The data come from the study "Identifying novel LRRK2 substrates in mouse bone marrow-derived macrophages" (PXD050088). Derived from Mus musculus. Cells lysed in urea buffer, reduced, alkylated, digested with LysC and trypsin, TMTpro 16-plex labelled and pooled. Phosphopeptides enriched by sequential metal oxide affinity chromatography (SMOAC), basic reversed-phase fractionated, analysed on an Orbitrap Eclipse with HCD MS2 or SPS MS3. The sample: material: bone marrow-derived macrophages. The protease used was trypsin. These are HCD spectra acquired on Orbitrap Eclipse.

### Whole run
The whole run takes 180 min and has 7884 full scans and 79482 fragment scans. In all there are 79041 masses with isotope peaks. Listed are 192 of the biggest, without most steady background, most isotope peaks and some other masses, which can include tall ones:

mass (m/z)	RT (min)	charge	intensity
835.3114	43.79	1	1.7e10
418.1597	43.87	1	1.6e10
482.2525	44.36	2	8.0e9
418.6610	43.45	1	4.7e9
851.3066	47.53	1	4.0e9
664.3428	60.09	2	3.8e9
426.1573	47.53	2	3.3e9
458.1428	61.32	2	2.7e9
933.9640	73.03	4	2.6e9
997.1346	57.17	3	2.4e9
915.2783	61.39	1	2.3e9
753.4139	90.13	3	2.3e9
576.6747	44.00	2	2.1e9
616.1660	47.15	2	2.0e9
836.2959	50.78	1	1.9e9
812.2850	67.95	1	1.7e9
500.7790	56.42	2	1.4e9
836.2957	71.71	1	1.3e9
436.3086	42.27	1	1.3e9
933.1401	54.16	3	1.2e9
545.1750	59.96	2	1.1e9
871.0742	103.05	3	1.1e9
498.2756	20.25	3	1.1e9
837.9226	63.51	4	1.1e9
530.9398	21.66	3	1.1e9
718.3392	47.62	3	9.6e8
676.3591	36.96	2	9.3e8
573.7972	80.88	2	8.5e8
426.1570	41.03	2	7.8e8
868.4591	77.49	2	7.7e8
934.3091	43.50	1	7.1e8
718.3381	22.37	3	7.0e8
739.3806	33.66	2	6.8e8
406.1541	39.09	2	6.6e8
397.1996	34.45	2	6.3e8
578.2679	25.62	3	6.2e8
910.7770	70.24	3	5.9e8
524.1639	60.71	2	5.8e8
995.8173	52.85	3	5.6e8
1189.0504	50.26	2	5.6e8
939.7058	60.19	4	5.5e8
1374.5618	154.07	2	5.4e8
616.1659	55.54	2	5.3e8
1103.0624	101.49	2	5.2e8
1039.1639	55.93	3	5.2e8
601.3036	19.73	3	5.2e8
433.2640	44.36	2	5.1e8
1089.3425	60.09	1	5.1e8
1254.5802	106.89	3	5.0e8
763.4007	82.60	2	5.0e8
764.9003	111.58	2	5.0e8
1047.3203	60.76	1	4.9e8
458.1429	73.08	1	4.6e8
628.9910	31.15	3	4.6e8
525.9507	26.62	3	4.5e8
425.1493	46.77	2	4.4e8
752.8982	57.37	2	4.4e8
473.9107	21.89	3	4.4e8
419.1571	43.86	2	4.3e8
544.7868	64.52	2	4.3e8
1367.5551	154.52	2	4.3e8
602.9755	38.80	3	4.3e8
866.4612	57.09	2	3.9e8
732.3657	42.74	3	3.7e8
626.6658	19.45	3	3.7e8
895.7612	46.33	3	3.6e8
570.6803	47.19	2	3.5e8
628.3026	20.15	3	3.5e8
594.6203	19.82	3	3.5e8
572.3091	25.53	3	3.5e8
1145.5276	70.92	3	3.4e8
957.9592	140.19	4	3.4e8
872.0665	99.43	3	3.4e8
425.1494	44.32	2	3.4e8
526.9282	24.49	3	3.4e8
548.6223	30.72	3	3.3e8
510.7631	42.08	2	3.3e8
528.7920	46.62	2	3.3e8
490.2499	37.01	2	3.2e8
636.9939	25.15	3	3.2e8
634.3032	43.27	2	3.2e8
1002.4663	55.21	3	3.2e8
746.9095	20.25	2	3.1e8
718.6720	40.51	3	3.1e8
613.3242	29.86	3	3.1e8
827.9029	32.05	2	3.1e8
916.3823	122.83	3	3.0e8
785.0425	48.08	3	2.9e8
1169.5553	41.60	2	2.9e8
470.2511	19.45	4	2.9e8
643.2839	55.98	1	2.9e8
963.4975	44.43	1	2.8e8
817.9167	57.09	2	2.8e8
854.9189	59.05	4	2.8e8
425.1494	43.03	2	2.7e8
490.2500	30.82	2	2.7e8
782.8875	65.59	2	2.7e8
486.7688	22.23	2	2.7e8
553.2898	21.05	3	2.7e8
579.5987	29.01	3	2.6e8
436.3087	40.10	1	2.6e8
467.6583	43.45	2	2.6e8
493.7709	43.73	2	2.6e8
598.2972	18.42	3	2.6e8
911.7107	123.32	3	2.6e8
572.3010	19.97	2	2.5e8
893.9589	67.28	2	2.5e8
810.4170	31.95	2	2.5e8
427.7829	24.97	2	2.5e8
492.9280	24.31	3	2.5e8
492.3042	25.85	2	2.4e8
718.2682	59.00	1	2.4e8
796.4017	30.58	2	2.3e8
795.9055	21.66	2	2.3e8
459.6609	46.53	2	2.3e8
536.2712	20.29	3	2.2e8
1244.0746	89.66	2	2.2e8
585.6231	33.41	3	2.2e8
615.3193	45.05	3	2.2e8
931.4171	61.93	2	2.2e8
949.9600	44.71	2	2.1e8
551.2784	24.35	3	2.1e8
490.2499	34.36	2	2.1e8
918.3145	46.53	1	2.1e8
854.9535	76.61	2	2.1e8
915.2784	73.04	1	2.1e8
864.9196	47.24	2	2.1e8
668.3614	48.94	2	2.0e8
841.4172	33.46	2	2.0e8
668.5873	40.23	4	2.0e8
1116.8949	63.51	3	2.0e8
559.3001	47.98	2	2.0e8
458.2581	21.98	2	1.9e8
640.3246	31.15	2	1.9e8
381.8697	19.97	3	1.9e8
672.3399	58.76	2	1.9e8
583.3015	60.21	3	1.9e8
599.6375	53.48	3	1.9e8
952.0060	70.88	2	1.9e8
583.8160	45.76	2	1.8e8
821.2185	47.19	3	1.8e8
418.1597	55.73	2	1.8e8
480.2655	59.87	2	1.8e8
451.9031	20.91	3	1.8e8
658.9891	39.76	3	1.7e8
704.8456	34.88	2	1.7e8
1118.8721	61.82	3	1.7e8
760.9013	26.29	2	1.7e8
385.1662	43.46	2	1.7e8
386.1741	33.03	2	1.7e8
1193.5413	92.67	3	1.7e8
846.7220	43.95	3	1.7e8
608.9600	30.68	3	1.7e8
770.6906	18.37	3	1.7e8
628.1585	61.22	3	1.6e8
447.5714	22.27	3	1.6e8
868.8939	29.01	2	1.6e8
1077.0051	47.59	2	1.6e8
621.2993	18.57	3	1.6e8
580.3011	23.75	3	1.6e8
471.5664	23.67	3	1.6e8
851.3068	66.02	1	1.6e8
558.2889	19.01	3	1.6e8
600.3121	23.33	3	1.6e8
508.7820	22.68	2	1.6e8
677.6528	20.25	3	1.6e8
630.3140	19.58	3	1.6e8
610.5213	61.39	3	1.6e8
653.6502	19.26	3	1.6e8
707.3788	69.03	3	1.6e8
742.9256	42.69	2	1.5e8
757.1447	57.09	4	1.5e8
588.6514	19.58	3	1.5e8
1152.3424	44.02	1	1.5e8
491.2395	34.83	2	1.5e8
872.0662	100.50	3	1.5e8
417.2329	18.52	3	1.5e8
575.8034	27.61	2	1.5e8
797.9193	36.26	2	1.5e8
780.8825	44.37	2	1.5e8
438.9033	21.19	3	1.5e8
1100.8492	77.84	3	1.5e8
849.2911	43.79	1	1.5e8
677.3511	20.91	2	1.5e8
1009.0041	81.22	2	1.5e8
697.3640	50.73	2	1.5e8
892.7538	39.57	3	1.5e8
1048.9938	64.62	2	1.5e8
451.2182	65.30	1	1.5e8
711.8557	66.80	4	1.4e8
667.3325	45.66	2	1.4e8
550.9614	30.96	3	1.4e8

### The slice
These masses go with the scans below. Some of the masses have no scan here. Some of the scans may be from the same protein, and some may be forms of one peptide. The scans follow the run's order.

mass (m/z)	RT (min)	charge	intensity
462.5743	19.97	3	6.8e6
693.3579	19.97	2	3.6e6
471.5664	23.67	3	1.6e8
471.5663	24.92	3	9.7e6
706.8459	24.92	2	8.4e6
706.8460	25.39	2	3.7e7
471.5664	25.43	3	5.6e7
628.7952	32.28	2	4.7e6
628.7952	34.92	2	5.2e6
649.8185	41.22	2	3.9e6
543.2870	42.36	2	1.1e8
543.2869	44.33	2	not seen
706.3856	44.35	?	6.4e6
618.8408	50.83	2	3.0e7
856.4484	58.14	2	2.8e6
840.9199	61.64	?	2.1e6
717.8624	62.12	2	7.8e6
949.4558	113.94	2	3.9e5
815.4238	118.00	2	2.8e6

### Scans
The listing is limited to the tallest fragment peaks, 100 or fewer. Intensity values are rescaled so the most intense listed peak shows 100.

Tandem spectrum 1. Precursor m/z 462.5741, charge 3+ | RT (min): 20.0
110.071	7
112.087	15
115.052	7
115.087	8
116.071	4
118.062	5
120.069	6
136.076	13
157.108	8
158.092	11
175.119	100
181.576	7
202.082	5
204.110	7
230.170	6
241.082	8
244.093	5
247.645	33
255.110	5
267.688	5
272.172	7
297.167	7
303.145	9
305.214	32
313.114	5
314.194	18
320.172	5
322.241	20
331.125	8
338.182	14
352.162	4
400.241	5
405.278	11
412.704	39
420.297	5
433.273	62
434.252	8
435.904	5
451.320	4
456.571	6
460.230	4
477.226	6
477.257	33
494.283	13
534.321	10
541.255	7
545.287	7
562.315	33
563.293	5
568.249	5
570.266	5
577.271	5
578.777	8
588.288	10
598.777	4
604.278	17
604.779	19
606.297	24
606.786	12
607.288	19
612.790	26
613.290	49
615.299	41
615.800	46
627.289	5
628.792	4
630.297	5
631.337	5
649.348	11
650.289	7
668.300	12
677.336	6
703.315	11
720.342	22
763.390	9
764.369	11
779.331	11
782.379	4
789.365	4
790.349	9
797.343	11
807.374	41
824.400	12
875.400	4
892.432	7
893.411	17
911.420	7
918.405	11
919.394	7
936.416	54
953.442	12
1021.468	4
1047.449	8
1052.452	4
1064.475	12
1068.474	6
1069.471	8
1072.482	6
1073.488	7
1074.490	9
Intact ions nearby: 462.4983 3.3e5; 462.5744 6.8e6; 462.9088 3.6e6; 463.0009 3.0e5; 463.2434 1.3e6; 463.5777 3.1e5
Candidate: [TMTpro]-QESNEYRR (0.99)
Peak labels:
m/z 112.087: immonium R-NH3
m/z 136.076: immonium Y
m/z 157.108: y1-H2O
m/z 158.092: y1-NH3
m/z 175.119: y1
m/z 202.082: int SN
m/z 244.093: int NE
m/z 247.645: y3^2+
m/z 305.214: cleaved tag
m/z 313.114: int ESN-H2O
m/z 314.194: y2-NH3
m/z 320.172: int YR
m/z 331.125: int ESN
m/z 405.278: a1
m/z 412.704: y6^2+
m/z 433.273: b1
m/z 456.571: prec-H2O^3+
m/z 477.226: y7^2+
m/z 477.257: y3-NH3
m/z 494.283: y3
m/z 534.321: a2
m/z 545.287: b2-NH3
m/z 562.315: b2
m/z 606.297: b7^2+
m/z 631.337: b3-H2O
m/z 649.348: b3
m/z 720.342: y5-NH3
m/z 763.390: b4
m/z 807.374: y6-NH3
m/z 824.400: y6
m/z 875.400: b5-NH3
m/z 892.432: b5
m/z 936.416: y7-NH3
m/z 953.442: y7

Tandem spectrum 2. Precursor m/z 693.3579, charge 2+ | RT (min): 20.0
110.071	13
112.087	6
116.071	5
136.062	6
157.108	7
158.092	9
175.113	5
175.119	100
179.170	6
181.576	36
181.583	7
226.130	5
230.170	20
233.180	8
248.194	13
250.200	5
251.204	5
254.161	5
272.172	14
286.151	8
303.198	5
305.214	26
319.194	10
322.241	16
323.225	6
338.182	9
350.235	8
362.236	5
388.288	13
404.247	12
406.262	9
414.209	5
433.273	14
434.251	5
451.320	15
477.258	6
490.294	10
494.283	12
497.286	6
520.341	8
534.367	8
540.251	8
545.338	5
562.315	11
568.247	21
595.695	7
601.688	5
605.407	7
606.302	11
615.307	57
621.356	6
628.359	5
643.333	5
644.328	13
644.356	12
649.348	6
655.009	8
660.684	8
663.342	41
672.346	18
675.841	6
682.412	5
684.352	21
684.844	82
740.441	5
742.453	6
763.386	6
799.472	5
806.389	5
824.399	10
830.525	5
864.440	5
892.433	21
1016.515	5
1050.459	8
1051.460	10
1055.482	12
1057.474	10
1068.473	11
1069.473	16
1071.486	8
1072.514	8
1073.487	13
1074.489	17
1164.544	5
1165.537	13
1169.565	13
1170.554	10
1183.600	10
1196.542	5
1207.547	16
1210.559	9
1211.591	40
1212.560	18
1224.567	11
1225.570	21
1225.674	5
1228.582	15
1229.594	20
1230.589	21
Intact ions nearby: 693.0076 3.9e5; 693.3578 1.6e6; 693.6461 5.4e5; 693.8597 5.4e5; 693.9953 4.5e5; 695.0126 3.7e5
The same neutral mass as scan 1, in a different charge state and at about the same time. Recurring here: that scan's b2, b3, b4, b5, b7^2+, y1, y3 and y6.
Candidate: [TMTpro]-QESNEYRR (0.99)
Peak labels:
m/z 112.087: immonium R-NH3
m/z 157.108: y1-H2O
m/z 158.092: y1-NH3
m/z 175.119: y1
m/z 305.214: cleaved tag
m/z 433.273: b1
m/z 477.258: y3-NH3
m/z 494.283: y3
m/z 562.315: b2
m/z 606.302: b7^2+
m/z 621.356: a3
m/z 649.348: b3
m/z 684.352: prec-H2O^2+
m/z 684.844: prec-NH3^2+
m/z 763.386: b4
m/z 806.389: y6-H2O
m/z 824.399: y6
m/z 864.440: a5
m/z 892.433: b5
m/z 1183.600: a7
m/z 1211.591: b7

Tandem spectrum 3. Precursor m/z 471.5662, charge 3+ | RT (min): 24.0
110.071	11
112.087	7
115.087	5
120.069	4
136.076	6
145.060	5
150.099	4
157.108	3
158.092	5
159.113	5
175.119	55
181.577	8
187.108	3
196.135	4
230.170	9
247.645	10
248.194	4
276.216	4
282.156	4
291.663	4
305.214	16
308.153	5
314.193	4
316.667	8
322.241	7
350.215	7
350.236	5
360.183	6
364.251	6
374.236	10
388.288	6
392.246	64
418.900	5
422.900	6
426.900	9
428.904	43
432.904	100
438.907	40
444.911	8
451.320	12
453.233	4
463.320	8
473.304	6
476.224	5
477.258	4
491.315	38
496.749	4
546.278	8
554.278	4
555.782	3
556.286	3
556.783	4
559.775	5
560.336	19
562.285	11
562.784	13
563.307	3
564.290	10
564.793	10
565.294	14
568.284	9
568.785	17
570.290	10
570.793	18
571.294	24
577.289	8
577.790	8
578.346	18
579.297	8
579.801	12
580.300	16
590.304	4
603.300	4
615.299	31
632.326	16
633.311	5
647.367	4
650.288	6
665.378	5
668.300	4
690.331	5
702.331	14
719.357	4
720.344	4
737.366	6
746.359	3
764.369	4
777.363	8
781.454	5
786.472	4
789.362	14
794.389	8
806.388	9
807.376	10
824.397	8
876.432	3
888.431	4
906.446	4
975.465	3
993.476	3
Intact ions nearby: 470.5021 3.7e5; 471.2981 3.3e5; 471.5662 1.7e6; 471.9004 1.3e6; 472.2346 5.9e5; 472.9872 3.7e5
Candidate: [TMTpro]-SVSSSS[Phospho]YRR (0.70); or [TMTpro]-SVSSS[Phospho]SYRR (0.25)
Peak labels (best match):
m/z 112.087: immonium R-NH3
m/z 136.076: immonium Y
m/z 157.108: y1-H2O
m/z 158.092: y1-NH3
m/z 175.119: y1
m/z 247.645: y3^2+
m/z 282.156: y4-H3PO4^2+
m/z 305.214: cleaved tag
m/z 314.193: y2-NH3
m/z 364.251: a1
m/z 392.246: b1
m/z 438.907: prec-H3PO4^3+
m/z 463.320: a2
m/z 473.304: b2-H2O
m/z 477.258: y3-NH3
m/z 491.315: b2
m/z 560.336: b3-H2O
m/z 563.307: y4-H3PO4
m/z 578.346: b3
m/z 647.367: b4-H2O
m/z 665.378: b4
m/z 737.366: y6-H3PO4
m/z 824.397: y7-H3PO4

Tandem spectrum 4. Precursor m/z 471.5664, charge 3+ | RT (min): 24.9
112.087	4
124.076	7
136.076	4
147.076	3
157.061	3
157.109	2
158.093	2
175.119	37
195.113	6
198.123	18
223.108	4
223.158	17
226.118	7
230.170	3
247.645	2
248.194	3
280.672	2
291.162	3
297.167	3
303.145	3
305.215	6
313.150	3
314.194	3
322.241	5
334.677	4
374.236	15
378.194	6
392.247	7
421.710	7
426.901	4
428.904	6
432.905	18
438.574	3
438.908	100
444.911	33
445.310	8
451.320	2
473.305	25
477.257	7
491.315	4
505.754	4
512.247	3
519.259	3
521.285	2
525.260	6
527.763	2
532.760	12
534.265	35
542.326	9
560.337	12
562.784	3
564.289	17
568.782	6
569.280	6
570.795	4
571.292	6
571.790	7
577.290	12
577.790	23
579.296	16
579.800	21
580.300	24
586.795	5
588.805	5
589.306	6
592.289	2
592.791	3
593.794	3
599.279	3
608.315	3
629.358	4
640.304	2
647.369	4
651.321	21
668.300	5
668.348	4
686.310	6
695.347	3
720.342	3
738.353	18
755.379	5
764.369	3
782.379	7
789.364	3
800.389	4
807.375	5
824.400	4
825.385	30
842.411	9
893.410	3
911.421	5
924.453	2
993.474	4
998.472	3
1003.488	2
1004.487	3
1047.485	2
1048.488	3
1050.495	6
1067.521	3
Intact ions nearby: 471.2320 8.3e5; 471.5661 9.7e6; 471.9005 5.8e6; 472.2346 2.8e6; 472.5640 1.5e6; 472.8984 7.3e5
Candidate: [TMTpro]-S[Phospho]VSSSSYRR (0.99)
Peak labels:
m/z 112.087: immonium R-NH3
m/z 136.076: immonium Y
m/z 157.109: y1-H2O
m/z 158.093: y1-NH3
m/z 175.119: y1
m/z 247.645: y3^2+
m/z 291.162: y4^2+
m/z 305.215: cleaved tag
m/z 314.194: y2-NH3
m/z 334.677: y5^2+
m/z 378.194: y6^2+
m/z 421.710: y7^2+
m/z 438.908: prec-H3PO4^3+
m/z 473.305: b2-H3PO4
m/z 477.257: y3-NH3
m/z 560.337: b3-H3PO4
m/z 564.289: y4-NH3
m/z 640.304: b3-H2O
m/z 647.369: b4-H3PO4
m/z 651.321: y5-NH3
m/z 668.348: y5
m/z 738.353: y6-NH3
m/z 755.379: y6
m/z 824.400: y7-H2O
m/z 825.385: y7-NH3
m/z 842.411: y7
m/z 924.453: y8-NH3

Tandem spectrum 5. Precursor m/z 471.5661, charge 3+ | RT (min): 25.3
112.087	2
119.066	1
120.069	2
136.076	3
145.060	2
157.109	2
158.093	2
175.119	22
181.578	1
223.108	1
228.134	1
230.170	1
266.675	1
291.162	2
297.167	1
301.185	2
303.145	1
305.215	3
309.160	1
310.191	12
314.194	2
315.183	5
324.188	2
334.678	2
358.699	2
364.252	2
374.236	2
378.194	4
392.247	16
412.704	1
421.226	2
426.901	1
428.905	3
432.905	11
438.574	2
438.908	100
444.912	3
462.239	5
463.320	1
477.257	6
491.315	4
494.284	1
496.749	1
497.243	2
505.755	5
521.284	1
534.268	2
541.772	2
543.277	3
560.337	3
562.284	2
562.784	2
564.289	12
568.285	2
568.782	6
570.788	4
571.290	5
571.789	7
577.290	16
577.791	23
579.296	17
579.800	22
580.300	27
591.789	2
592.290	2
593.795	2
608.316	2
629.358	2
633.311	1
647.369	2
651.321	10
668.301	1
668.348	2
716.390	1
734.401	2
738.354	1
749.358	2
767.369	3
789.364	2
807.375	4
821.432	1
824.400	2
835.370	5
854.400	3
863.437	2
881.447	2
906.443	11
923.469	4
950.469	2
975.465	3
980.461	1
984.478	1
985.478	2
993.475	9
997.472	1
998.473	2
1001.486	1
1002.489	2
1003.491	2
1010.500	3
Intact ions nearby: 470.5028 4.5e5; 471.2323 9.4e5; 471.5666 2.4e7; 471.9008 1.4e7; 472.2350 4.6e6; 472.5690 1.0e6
The same precursor as scan 4 and at about the same time. A modification may sit on another residue here, which would move the fragments between the two sites. The peaks in common include that scan's y1, y4^2+, y5, y5^2+ and y6^2+.
Candidate: [TMTpro]-SVS[Phospho]SSSYRR (0.98)
Peak labels:
m/z 112.087: immonium R-NH3
m/z 136.076: immonium Y
m/z 157.109: y1-H2O
m/z 158.093: y1-NH3
m/z 175.119: y1
m/z 291.162: y4^2+
m/z 305.215: cleaved tag
m/z 314.194: y2-NH3
m/z 334.678: y5^2+
m/z 364.252: a1
m/z 378.194: y6^2+
m/z 392.247: b1
m/z 412.704: y7-H3PO4^2+
m/z 438.908: prec-H3PO4^3+
m/z 462.239: y8-H3PO4^2+
m/z 463.320: a2
m/z 477.257: y3-NH3
m/z 491.315: b2
m/z 494.284: y3
m/z 560.337: b3-H3PO4
m/z 564.289: y4-NH3
m/z 647.369: b4-H3PO4
m/z 651.321: y5-NH3
m/z 668.348: y5
m/z 734.401: b5-H3PO4
m/z 738.354: y6-NH3
m/z 821.432: b6-H3PO4
m/z 824.400: y7-H3PO4
m/z 923.469: y8-H3PO4

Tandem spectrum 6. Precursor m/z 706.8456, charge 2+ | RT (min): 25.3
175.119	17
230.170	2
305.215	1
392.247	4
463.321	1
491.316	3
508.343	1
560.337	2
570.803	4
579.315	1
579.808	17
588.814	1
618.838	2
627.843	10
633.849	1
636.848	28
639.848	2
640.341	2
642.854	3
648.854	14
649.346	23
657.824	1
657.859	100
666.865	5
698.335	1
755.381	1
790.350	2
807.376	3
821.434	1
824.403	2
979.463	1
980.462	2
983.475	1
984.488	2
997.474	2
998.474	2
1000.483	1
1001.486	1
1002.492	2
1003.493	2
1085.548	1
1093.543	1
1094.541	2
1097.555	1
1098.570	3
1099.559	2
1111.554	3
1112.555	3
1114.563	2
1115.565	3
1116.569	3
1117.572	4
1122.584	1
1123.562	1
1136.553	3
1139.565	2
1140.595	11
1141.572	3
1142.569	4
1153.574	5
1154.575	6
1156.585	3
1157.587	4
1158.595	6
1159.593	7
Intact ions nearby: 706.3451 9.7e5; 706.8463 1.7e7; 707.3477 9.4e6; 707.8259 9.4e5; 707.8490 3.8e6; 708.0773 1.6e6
The same neutral mass as scan 5, in a different charge state and at about the same time. Shared peaks include scan 5's b1, b2 and y1.
Candidate: [TMTpro]-SVS[Phospho]SSSYRR (0.80); or [TMTpro]-SVSSSS[Phospho]YRR (0.05); or [TMTpro]-SVSSS[Phospho]SYRR (0.05)
Peak labels (best match):
m/z 175.119: y1
m/z 305.215: cleaved tag
m/z 392.247: b1
m/z 463.321: a2
m/z 491.316: b2
m/z 560.337: b3-H3PO4
m/z 570.803: b8-H3PO4^2+
m/z 657.859: prec-H3PO4^2+
m/z 698.335: prec-NH3^2+
m/z 755.381: y6
m/z 821.434: b6-H3PO4
m/z 824.403: y7-H3PO4
m/z 984.488: b7-H3PO4
m/z 1140.595: b8-H3PO4

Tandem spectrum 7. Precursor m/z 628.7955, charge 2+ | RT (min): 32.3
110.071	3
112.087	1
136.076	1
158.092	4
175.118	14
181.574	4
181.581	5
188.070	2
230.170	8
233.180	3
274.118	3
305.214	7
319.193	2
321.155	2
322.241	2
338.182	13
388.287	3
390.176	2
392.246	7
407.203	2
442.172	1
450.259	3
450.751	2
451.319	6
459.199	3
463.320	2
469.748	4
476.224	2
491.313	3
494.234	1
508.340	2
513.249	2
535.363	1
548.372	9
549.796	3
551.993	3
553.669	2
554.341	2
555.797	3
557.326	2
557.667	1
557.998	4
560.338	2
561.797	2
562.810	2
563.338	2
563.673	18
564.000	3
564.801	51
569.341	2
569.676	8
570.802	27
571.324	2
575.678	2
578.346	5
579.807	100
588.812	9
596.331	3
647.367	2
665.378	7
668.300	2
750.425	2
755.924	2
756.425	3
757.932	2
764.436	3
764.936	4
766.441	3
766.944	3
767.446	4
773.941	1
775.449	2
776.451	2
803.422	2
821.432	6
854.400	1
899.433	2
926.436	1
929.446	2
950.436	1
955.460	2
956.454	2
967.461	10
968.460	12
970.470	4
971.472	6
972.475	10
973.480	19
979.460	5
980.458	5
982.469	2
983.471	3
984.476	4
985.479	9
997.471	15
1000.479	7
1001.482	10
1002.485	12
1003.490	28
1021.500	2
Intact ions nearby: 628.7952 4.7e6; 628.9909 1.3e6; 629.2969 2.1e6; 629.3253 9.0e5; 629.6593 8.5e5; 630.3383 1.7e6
Compared with scan 5, this peptide measures about 156.10 Da lighter. Recurring here: that scan's b1, b2 and y1. Shifted by that mass: scan 5's y3 to 338.182 (y2 here).
Candidate: [TMTpro]-SVSSSS[Phospho]YR (0.90); or [TMTpro]-SVSSS[Phospho]SYR (0.10)
Peak labels (best match):
m/z 112.087: immonium R-NH3
m/z 136.076: immonium Y
m/z 158.092: y1-NH3
m/z 175.118: y1
m/z 305.214: cleaved tag
m/z 321.155: y2-NH3
m/z 338.182: y2
m/z 392.246: b1
m/z 407.203: y3-H3PO4
m/z 463.320: a2
m/z 491.313: b2
m/z 494.234: y4-H3PO4
m/z 560.338: b3-H2O
m/z 578.346: b3
m/z 579.807: prec-H3PO4^2+
m/z 647.367: b4-H2O
m/z 665.378: b4
m/z 668.300: y6-H3PO4
m/z 821.432: b6-H3PO4

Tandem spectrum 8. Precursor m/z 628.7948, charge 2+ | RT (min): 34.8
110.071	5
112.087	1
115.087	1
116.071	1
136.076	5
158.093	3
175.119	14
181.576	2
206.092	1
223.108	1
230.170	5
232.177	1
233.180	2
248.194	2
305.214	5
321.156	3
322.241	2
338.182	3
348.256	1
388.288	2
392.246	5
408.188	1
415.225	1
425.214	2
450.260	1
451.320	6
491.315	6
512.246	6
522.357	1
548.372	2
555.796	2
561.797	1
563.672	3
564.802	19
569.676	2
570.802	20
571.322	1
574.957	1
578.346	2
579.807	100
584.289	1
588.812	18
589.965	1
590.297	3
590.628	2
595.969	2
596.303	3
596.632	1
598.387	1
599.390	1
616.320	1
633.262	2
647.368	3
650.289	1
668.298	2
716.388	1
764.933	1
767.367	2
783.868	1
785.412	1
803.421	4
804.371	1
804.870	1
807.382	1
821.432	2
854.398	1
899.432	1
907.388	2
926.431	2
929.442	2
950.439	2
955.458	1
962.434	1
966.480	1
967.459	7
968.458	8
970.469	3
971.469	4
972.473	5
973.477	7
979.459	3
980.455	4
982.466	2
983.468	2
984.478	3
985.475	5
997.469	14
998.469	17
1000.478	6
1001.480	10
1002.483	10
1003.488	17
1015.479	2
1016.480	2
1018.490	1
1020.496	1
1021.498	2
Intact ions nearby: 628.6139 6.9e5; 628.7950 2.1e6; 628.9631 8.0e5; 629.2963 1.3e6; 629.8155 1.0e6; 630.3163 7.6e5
The same precursor as scan 7, but 3 min later. A modification may sit on another residue here, which would move the fragments between the two sites. Recurring here: scan 7's b1, b2, b3, y1 and y2.
Candidate: [TMTpro]-SVSS[Phospho]SSYR (0.95)
Peak labels:
m/z 112.087: immonium R-NH3
m/z 136.076: immonium Y
m/z 158.093: y1-NH3
m/z 175.119: y1
m/z 305.214: cleaved tag
m/z 321.156: y2-NH3
m/z 338.182: y2
m/z 392.246: b1
m/z 408.188: y3-NH3
m/z 425.214: y3
m/z 491.315: b2
m/z 512.246: y4
m/z 578.346: b3
m/z 579.807: prec-H3PO4^2+
m/z 647.368: b4-H3PO4
m/z 668.298: y6-H3PO4
m/z 767.367: y7-H3PO4
m/z 821.432: b6-H3PO4

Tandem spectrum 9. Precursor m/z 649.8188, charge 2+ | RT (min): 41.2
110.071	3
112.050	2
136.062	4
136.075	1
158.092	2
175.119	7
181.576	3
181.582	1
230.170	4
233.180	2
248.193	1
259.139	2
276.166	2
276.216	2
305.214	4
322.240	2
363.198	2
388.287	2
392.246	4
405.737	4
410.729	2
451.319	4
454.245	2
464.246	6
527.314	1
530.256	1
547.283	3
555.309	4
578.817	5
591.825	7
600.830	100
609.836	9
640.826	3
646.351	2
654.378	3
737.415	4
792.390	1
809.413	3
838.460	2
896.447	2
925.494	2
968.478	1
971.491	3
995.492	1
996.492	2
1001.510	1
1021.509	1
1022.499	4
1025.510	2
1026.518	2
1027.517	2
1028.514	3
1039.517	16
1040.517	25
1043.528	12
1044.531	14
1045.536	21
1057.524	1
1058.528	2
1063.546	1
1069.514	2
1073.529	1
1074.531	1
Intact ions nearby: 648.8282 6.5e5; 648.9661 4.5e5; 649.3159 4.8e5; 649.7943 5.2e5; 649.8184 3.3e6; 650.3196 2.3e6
Candidate: [TMTpro]-SYVT[Phospho]TSTR (0.98)
Peak labels:
m/z 136.075: immonium Y
m/z 158.092: y1-NH3
m/z 175.119: y1
m/z 259.139: y2-NH3
m/z 276.166: y2
m/z 305.214: cleaved tag
m/z 363.198: y3
m/z 392.246: b1
m/z 464.246: y4
m/z 527.314: a2
m/z 547.283: y5-H3PO4
m/z 555.309: b2
m/z 600.830: prec-H3PO4^2+
m/z 646.351: y6-H3PO4
m/z 654.378: b3
m/z 737.415: b4-H3PO4
m/z 809.413: y7-H3PO4
m/z 838.460: b5-H3PO4
m/z 925.494: b6-H3PO4

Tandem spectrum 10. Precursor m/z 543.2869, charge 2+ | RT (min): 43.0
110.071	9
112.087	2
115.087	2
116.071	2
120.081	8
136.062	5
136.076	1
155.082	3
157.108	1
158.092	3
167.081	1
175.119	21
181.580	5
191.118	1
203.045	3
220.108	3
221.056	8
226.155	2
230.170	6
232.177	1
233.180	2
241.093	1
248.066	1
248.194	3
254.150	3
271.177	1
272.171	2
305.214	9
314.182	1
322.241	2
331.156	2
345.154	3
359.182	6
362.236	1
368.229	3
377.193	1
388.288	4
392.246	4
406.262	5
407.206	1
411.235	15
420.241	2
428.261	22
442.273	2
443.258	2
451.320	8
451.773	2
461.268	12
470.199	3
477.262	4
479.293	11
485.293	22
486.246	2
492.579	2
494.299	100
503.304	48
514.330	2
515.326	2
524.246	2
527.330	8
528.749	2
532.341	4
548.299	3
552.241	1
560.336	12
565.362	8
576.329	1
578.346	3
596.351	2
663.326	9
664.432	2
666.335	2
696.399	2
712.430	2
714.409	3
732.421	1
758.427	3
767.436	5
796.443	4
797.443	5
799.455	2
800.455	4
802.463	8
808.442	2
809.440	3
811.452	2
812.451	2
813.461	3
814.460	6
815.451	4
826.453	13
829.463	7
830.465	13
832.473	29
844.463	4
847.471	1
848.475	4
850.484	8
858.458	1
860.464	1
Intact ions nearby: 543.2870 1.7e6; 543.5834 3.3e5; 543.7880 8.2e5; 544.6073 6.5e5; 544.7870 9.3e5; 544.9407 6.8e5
Candidate: [TMTpro]-SS[Phospho]VPGVR (0.95)
Peak labels:
m/z 112.087: immonium R-NH3
m/z 157.108: y1-H2O
m/z 158.092: y1-NH3
m/z 175.119: y1
m/z 254.150: int VPG
m/z 305.214: cleaved tag
m/z 314.182: y3-NH3
m/z 392.246: b1
m/z 411.235: y4-NH3
m/z 428.261: y4
m/z 461.268: b2-H3PO4
m/z 494.299: prec-H3PO4^2+
m/z 527.330: y5
m/z 560.336: b3-H3PO4
m/z 596.351: y6-H3PO4
m/z 714.409: b5-H3PO4

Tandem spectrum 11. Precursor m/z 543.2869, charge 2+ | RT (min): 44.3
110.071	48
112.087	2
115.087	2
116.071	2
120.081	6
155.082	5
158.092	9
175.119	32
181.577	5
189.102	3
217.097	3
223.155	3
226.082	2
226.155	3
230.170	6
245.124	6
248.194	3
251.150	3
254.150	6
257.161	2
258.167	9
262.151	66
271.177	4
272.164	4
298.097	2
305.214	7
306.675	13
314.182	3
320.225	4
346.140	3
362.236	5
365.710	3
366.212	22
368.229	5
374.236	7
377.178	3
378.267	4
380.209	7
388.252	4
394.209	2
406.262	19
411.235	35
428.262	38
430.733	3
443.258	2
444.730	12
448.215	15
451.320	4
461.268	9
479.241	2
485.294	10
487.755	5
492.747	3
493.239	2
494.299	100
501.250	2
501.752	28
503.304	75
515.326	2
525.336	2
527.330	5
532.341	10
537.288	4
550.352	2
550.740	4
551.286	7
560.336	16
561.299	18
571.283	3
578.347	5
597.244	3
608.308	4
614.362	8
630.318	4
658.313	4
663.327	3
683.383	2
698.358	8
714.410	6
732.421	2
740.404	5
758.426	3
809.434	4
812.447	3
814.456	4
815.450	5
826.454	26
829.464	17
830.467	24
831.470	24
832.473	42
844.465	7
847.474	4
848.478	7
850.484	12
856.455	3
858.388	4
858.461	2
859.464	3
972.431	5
Same precursor as scan 10. A modification may sit on another residue here, which would move the fragments between the two sites. The peaks in common include that scan's y1, y4 and y5.
Candidate: [TMTpro]-S[Phospho]SVPGVR (0.98)
Peak labels:
m/z 112.087: immonium R-NH3
m/z 158.092: y1-NH3
m/z 175.119: y1
m/z 254.150: int VPG
m/z 257.161: y2-NH3
m/z 305.214: cleaved tag
m/z 314.182: y3-NH3
m/z 411.235: y4-NH3
m/z 428.262: y4
m/z 461.268: b2-H3PO4
m/z 494.299: prec-H3PO4^2+
m/z 527.330: y5
m/z 560.336: b3-H3PO4
m/z 614.362: y6
m/z 630.318: a3
m/z 658.313: b3
m/z 714.410: b5-H3PO4

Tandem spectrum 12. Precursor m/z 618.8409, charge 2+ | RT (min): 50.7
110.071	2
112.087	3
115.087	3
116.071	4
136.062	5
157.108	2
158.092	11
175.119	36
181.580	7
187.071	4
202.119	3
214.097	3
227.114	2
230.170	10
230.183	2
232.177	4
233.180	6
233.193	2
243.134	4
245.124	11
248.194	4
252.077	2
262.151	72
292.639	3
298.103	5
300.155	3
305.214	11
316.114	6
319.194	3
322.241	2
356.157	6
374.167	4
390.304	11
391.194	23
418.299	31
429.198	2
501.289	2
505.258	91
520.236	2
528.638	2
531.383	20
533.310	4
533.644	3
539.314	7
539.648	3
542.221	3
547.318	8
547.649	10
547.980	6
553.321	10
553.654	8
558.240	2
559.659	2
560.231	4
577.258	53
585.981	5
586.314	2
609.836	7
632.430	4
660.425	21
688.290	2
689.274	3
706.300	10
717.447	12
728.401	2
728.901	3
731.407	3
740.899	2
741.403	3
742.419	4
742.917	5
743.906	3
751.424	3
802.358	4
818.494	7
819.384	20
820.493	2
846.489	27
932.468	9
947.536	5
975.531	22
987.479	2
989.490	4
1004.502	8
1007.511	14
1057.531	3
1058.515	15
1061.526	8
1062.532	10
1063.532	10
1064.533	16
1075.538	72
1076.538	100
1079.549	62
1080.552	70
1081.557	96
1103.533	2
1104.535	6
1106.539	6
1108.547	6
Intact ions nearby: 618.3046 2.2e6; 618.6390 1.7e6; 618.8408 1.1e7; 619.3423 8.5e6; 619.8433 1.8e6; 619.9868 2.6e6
Candidate: [TMTpro]-LLEGEESR (0.99)
Peak labels:
m/z 112.087: immonium R-NH3
m/z 157.108: y1-H2O
m/z 158.092: y1-NH3
m/z 175.119: y1
m/z 245.124: y2-NH3
m/z 262.151: y2
m/z 298.103: int EGE-H2O
m/z 300.155: int LEG
m/z 305.214: cleaved tag
m/z 316.114: int EGE
m/z 374.167: y3-NH3
m/z 390.304: a1
m/z 391.194: y3
m/z 418.299: b1
m/z 429.198: int LEGE
m/z 520.236: y4
m/z 531.383: b2
m/z 560.231: y5-NH3
m/z 577.258: y5
m/z 609.836: prec-H2O^2+
m/z 632.430: a3
m/z 660.425: b3
m/z 688.290: y6-H2O
m/z 689.274: y6-NH3
m/z 706.300: y6
m/z 717.447: b4
m/z 802.358: y7-NH3
m/z 818.494: a5
m/z 819.384: y7
m/z 846.489: b5
m/z 947.536: a6
m/z 975.531: b6

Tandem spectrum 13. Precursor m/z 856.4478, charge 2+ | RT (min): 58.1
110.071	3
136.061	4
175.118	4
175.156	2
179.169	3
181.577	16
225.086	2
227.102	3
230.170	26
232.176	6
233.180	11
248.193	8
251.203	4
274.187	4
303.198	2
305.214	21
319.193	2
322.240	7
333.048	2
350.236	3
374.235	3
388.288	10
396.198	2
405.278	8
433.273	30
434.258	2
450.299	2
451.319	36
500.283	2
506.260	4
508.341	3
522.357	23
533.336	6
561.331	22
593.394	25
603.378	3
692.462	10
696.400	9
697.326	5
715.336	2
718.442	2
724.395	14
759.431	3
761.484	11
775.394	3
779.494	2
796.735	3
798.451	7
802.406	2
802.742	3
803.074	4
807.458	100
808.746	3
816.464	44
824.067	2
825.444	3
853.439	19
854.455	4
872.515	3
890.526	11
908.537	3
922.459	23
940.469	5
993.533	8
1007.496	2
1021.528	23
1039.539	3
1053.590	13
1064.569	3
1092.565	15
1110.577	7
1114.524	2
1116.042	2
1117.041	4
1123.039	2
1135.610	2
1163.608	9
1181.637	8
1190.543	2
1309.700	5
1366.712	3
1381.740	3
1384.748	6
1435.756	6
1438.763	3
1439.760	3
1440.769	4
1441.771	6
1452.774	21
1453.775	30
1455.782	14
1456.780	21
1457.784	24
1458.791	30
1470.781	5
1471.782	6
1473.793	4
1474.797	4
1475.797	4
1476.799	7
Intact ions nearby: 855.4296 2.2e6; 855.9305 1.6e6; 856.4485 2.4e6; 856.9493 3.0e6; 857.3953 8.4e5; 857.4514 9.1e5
Candidate: [TMTpro]-QQYES[Phospho]VAAK[TMTpro] (0.99)
Peak labels:
m/z 305.214: cleaved tag
m/z 405.278: a1
m/z 433.273: b1
m/z 451.319: y1
m/z 522.357: y2
m/z 533.336: a2
m/z 561.331: b2
m/z 593.394: y3
m/z 692.462: y4
m/z 696.400: a3
m/z 724.395: b3
m/z 761.484: y5-H3PO4
m/z 807.458: prec-H3PO4^2+
m/z 825.444: a4
m/z 853.439: b4
m/z 890.526: y6-H3PO4
m/z 922.459: b5-H3PO4
m/z 1021.528: b6-H3PO4
m/z 1053.590: y7-H3PO4
m/z 1092.565: b7-H3PO4
m/z 1163.608: b8-H3PO4
m/z 1190.543: b7

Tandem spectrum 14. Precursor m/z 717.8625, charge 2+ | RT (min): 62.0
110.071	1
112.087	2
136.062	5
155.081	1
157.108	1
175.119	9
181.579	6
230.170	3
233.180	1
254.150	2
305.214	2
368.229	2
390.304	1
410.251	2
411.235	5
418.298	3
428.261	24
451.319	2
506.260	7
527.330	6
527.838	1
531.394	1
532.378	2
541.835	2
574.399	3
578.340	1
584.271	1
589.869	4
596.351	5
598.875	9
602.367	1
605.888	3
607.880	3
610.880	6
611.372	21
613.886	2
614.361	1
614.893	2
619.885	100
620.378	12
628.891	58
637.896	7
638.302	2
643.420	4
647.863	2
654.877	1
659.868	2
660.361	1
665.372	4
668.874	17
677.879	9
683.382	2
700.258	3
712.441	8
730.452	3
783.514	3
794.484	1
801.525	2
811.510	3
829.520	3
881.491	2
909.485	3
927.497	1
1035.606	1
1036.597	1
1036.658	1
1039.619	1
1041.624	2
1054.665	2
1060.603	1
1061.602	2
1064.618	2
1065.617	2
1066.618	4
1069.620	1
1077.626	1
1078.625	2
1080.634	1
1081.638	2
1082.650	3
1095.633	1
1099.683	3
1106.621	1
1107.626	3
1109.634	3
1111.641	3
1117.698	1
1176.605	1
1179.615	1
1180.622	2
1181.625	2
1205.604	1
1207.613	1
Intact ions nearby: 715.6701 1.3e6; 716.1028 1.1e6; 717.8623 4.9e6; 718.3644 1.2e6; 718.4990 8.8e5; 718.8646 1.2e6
Compared with scan 10, this peptide measures about 349.15 Da heavier. The peaks in common include that scan's y1, y4 and y5.
Candidate: [TMTpro]-LRS[Phospho]S[Phospho]VPGVR (0.99)
Peak labels:
m/z 112.087: immonium R-NH3
m/z 157.108: y1-H2O
m/z 175.119: y1
m/z 305.214: cleaved tag
m/z 390.304: a1
m/z 410.251: y4-H2O
m/z 411.235: y4-NH3
m/z 418.298: b1
m/z 428.261: y4
m/z 527.330: y5
m/z 574.399: b2
m/z 596.351: y6-H3PO4
m/z 643.420: b3-H3PO4
m/z 668.874: prec-H3PO4^2+
m/z 909.485: b5-H3PO4

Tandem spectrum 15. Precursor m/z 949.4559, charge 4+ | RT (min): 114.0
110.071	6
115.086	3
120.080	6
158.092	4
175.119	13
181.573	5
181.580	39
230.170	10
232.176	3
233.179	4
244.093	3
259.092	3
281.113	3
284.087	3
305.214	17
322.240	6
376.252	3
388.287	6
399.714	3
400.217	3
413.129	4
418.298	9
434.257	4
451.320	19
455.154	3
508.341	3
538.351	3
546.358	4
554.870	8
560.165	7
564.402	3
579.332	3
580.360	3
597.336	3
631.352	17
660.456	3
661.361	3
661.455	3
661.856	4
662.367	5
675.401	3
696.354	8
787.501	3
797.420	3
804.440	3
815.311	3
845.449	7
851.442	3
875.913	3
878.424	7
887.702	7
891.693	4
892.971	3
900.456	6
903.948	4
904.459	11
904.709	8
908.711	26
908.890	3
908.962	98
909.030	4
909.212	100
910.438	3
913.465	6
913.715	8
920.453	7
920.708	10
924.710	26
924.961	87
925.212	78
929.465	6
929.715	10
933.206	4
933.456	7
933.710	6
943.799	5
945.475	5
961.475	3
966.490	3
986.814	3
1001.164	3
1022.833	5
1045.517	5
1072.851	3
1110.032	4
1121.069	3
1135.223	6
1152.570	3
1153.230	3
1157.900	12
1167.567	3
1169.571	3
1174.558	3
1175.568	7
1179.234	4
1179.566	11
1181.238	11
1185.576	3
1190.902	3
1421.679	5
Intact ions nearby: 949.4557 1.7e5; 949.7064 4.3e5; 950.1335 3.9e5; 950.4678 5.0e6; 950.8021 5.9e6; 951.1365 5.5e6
Candidate: [TMTpro]-LQEEM[Oxidation]LQREEAESTLQS[Phospho]FRQDVDNASLAR selected as M+1 (0.75); or [TMTpro]-LQEEM[Oxidation]LQREEAES[Phospho]TLQSFRQDVDNASLAR selected as M+1 (0.10); or [TMTpro]-LQEEM[Oxidation]LQREEAEST[Phospho]LQSFRQDVDNASLAR selected as M+1 (0.05)
Peak labels (best match):
m/z 120.080: immonium F
m/z 158.092: y1-NH3
m/z 175.119: y1
m/z 305.214: cleaved tag
m/z 418.298: b1
m/z 546.358: b2
m/z 631.352: y6
m/z 675.401: b3
m/z 696.354: y12^2+
m/z 804.440: b4
m/z 845.449: y8
m/z 851.442: y15-H3PO4^2+
m/z 903.948: b12^2+
m/z 924.710: prec-H3PO4^4+
m/z 924.961: prec-H3PO4^4+ iso1
m/z 925.212: prec-H3PO4^4+ iso2
m/z 933.206: prec-CH4SO^4+
m/z 933.456: prec-CH4SO^4+ iso1
m/z 933.710: prec-CH4SO^4+ iso2
m/z 945.475: y17-H3PO4^2+
m/z 1045.517: b15-H2O^2+
m/z 1110.032: b16-NH3^2+
m/z 1174.558: y21-H3PO4^2+

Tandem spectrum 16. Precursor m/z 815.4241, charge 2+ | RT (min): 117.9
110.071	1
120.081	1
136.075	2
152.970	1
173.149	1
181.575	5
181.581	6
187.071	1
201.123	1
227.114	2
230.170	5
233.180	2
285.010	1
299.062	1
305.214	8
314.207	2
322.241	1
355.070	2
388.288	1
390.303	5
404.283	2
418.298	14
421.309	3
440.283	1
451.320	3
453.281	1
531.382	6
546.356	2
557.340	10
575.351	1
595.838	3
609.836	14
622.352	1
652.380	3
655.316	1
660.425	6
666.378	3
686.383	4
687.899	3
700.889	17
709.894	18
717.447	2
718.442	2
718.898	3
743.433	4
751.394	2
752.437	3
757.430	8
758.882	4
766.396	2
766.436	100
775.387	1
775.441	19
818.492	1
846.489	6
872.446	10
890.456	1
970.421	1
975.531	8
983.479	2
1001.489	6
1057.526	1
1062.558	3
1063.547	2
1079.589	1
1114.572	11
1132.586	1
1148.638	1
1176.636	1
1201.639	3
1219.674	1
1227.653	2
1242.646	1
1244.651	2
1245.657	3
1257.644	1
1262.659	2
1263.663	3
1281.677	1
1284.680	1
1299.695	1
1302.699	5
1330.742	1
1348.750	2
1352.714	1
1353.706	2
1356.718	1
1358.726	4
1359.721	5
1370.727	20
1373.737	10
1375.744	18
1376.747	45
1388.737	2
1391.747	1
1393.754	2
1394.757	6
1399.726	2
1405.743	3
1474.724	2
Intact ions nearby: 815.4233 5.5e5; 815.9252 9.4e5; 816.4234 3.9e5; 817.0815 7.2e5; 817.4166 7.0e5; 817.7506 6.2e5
Against scan 12, this peptide measures about 393.17 Da heavier. Recurring here: scan 12's b1, b2, b3, b4, b5 and b6. Moved by the same mass: scan 12's y2 to 655.316 (y5 here), y5 to 970.421 (y8 here).
Candidate: [TMTpro]-LLEGEESRIS[Phospho]L (0.99)
Peak labels:
m/z 187.071: int EG
m/z 201.123: y2-H3PO4
m/z 305.214: cleaved tag
m/z 314.207: y3-H3PO4
m/z 390.303: a1
m/z 418.298: b1
m/z 531.382: b2
m/z 557.340: y5-H3PO4
m/z 609.836: b8^2+
m/z 655.316: y5
m/z 660.425: b3
m/z 666.378: b9^2+
m/z 686.383: y6-H3PO4
m/z 700.889: b10-H3PO4^2+
m/z 717.447: b4
m/z 766.436: prec-H3PO4^2+
m/z 818.492: a5
m/z 846.489: b5
m/z 872.446: y8-H3PO4
m/z 970.421: y8
m/z 975.531: b6
m/z 1001.489: y9-H3PO4
m/z 1062.558: b7
m/z 1114.572: y10-H3PO4
m/z 1201.639: b8-NH3

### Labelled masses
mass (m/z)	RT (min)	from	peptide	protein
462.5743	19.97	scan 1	[TMTpro]-QESNEYRR	Vim
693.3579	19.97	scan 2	[TMTpro]-QESNEYRR	Vim
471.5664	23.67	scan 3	[TMTpro]-SVSSSS[Phospho]YRR (site uncertain)	Vim
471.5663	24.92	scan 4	[TMTpro]-S[Phospho]VSSSSYRR	Vim
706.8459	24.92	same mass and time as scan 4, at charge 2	[TMTpro]-S[Phospho]VSSSSYRR	Vim
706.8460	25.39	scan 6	[TMTpro]-SVS[Phospho]SSSYRR (site uncertain)	Vim
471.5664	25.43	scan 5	[TMTpro]-SVS[Phospho]SSSYRR	Vim
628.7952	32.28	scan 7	[TMTpro]-SVSSSS[Phospho]YR (site uncertain)	Vim
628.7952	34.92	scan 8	[TMTpro]-SVSS[Phospho]SSYR	Vim
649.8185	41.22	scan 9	[TMTpro]-SYVT[Phospho]TSTR	Vim
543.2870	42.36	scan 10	[TMTpro]-SS[Phospho]VPGVR	Vim
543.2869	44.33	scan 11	[TMTpro]-S[Phospho]SVPGVR	Vim
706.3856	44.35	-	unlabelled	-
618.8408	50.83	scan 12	[TMTpro]-LLEGEESR	Vim (or a close relative)
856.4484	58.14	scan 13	[TMTpro]-QQYES[Phospho]VAAK[TMTpro]	Vim
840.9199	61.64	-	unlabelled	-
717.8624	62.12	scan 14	[TMTpro]-LRS[Phospho]S[Phospho]VPGVR	Vim
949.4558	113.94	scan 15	[TMTpro]-LQEEM[Oxidation]LQREEAESTLQS[Phospho]FRQDVDNASLAR selected as M+1 (site uncertain)	Vim
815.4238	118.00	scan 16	[TMTpro]-LLEGEESRIS[Phospho]L	Vim

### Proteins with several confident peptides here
- Scans 1, 2, 3, 4, 5, 6, 7, 8, 9, 10, 11, 12, 13, 14, 15 and 16: 10 peptides of Vimentin (Vim, P20152). These scans cover residues 5-13, 29-36, 70-78, 189-217, 274-282, 314-321 and 403-413 of its 466 residues. 1 of the peptides could also come from a close relative.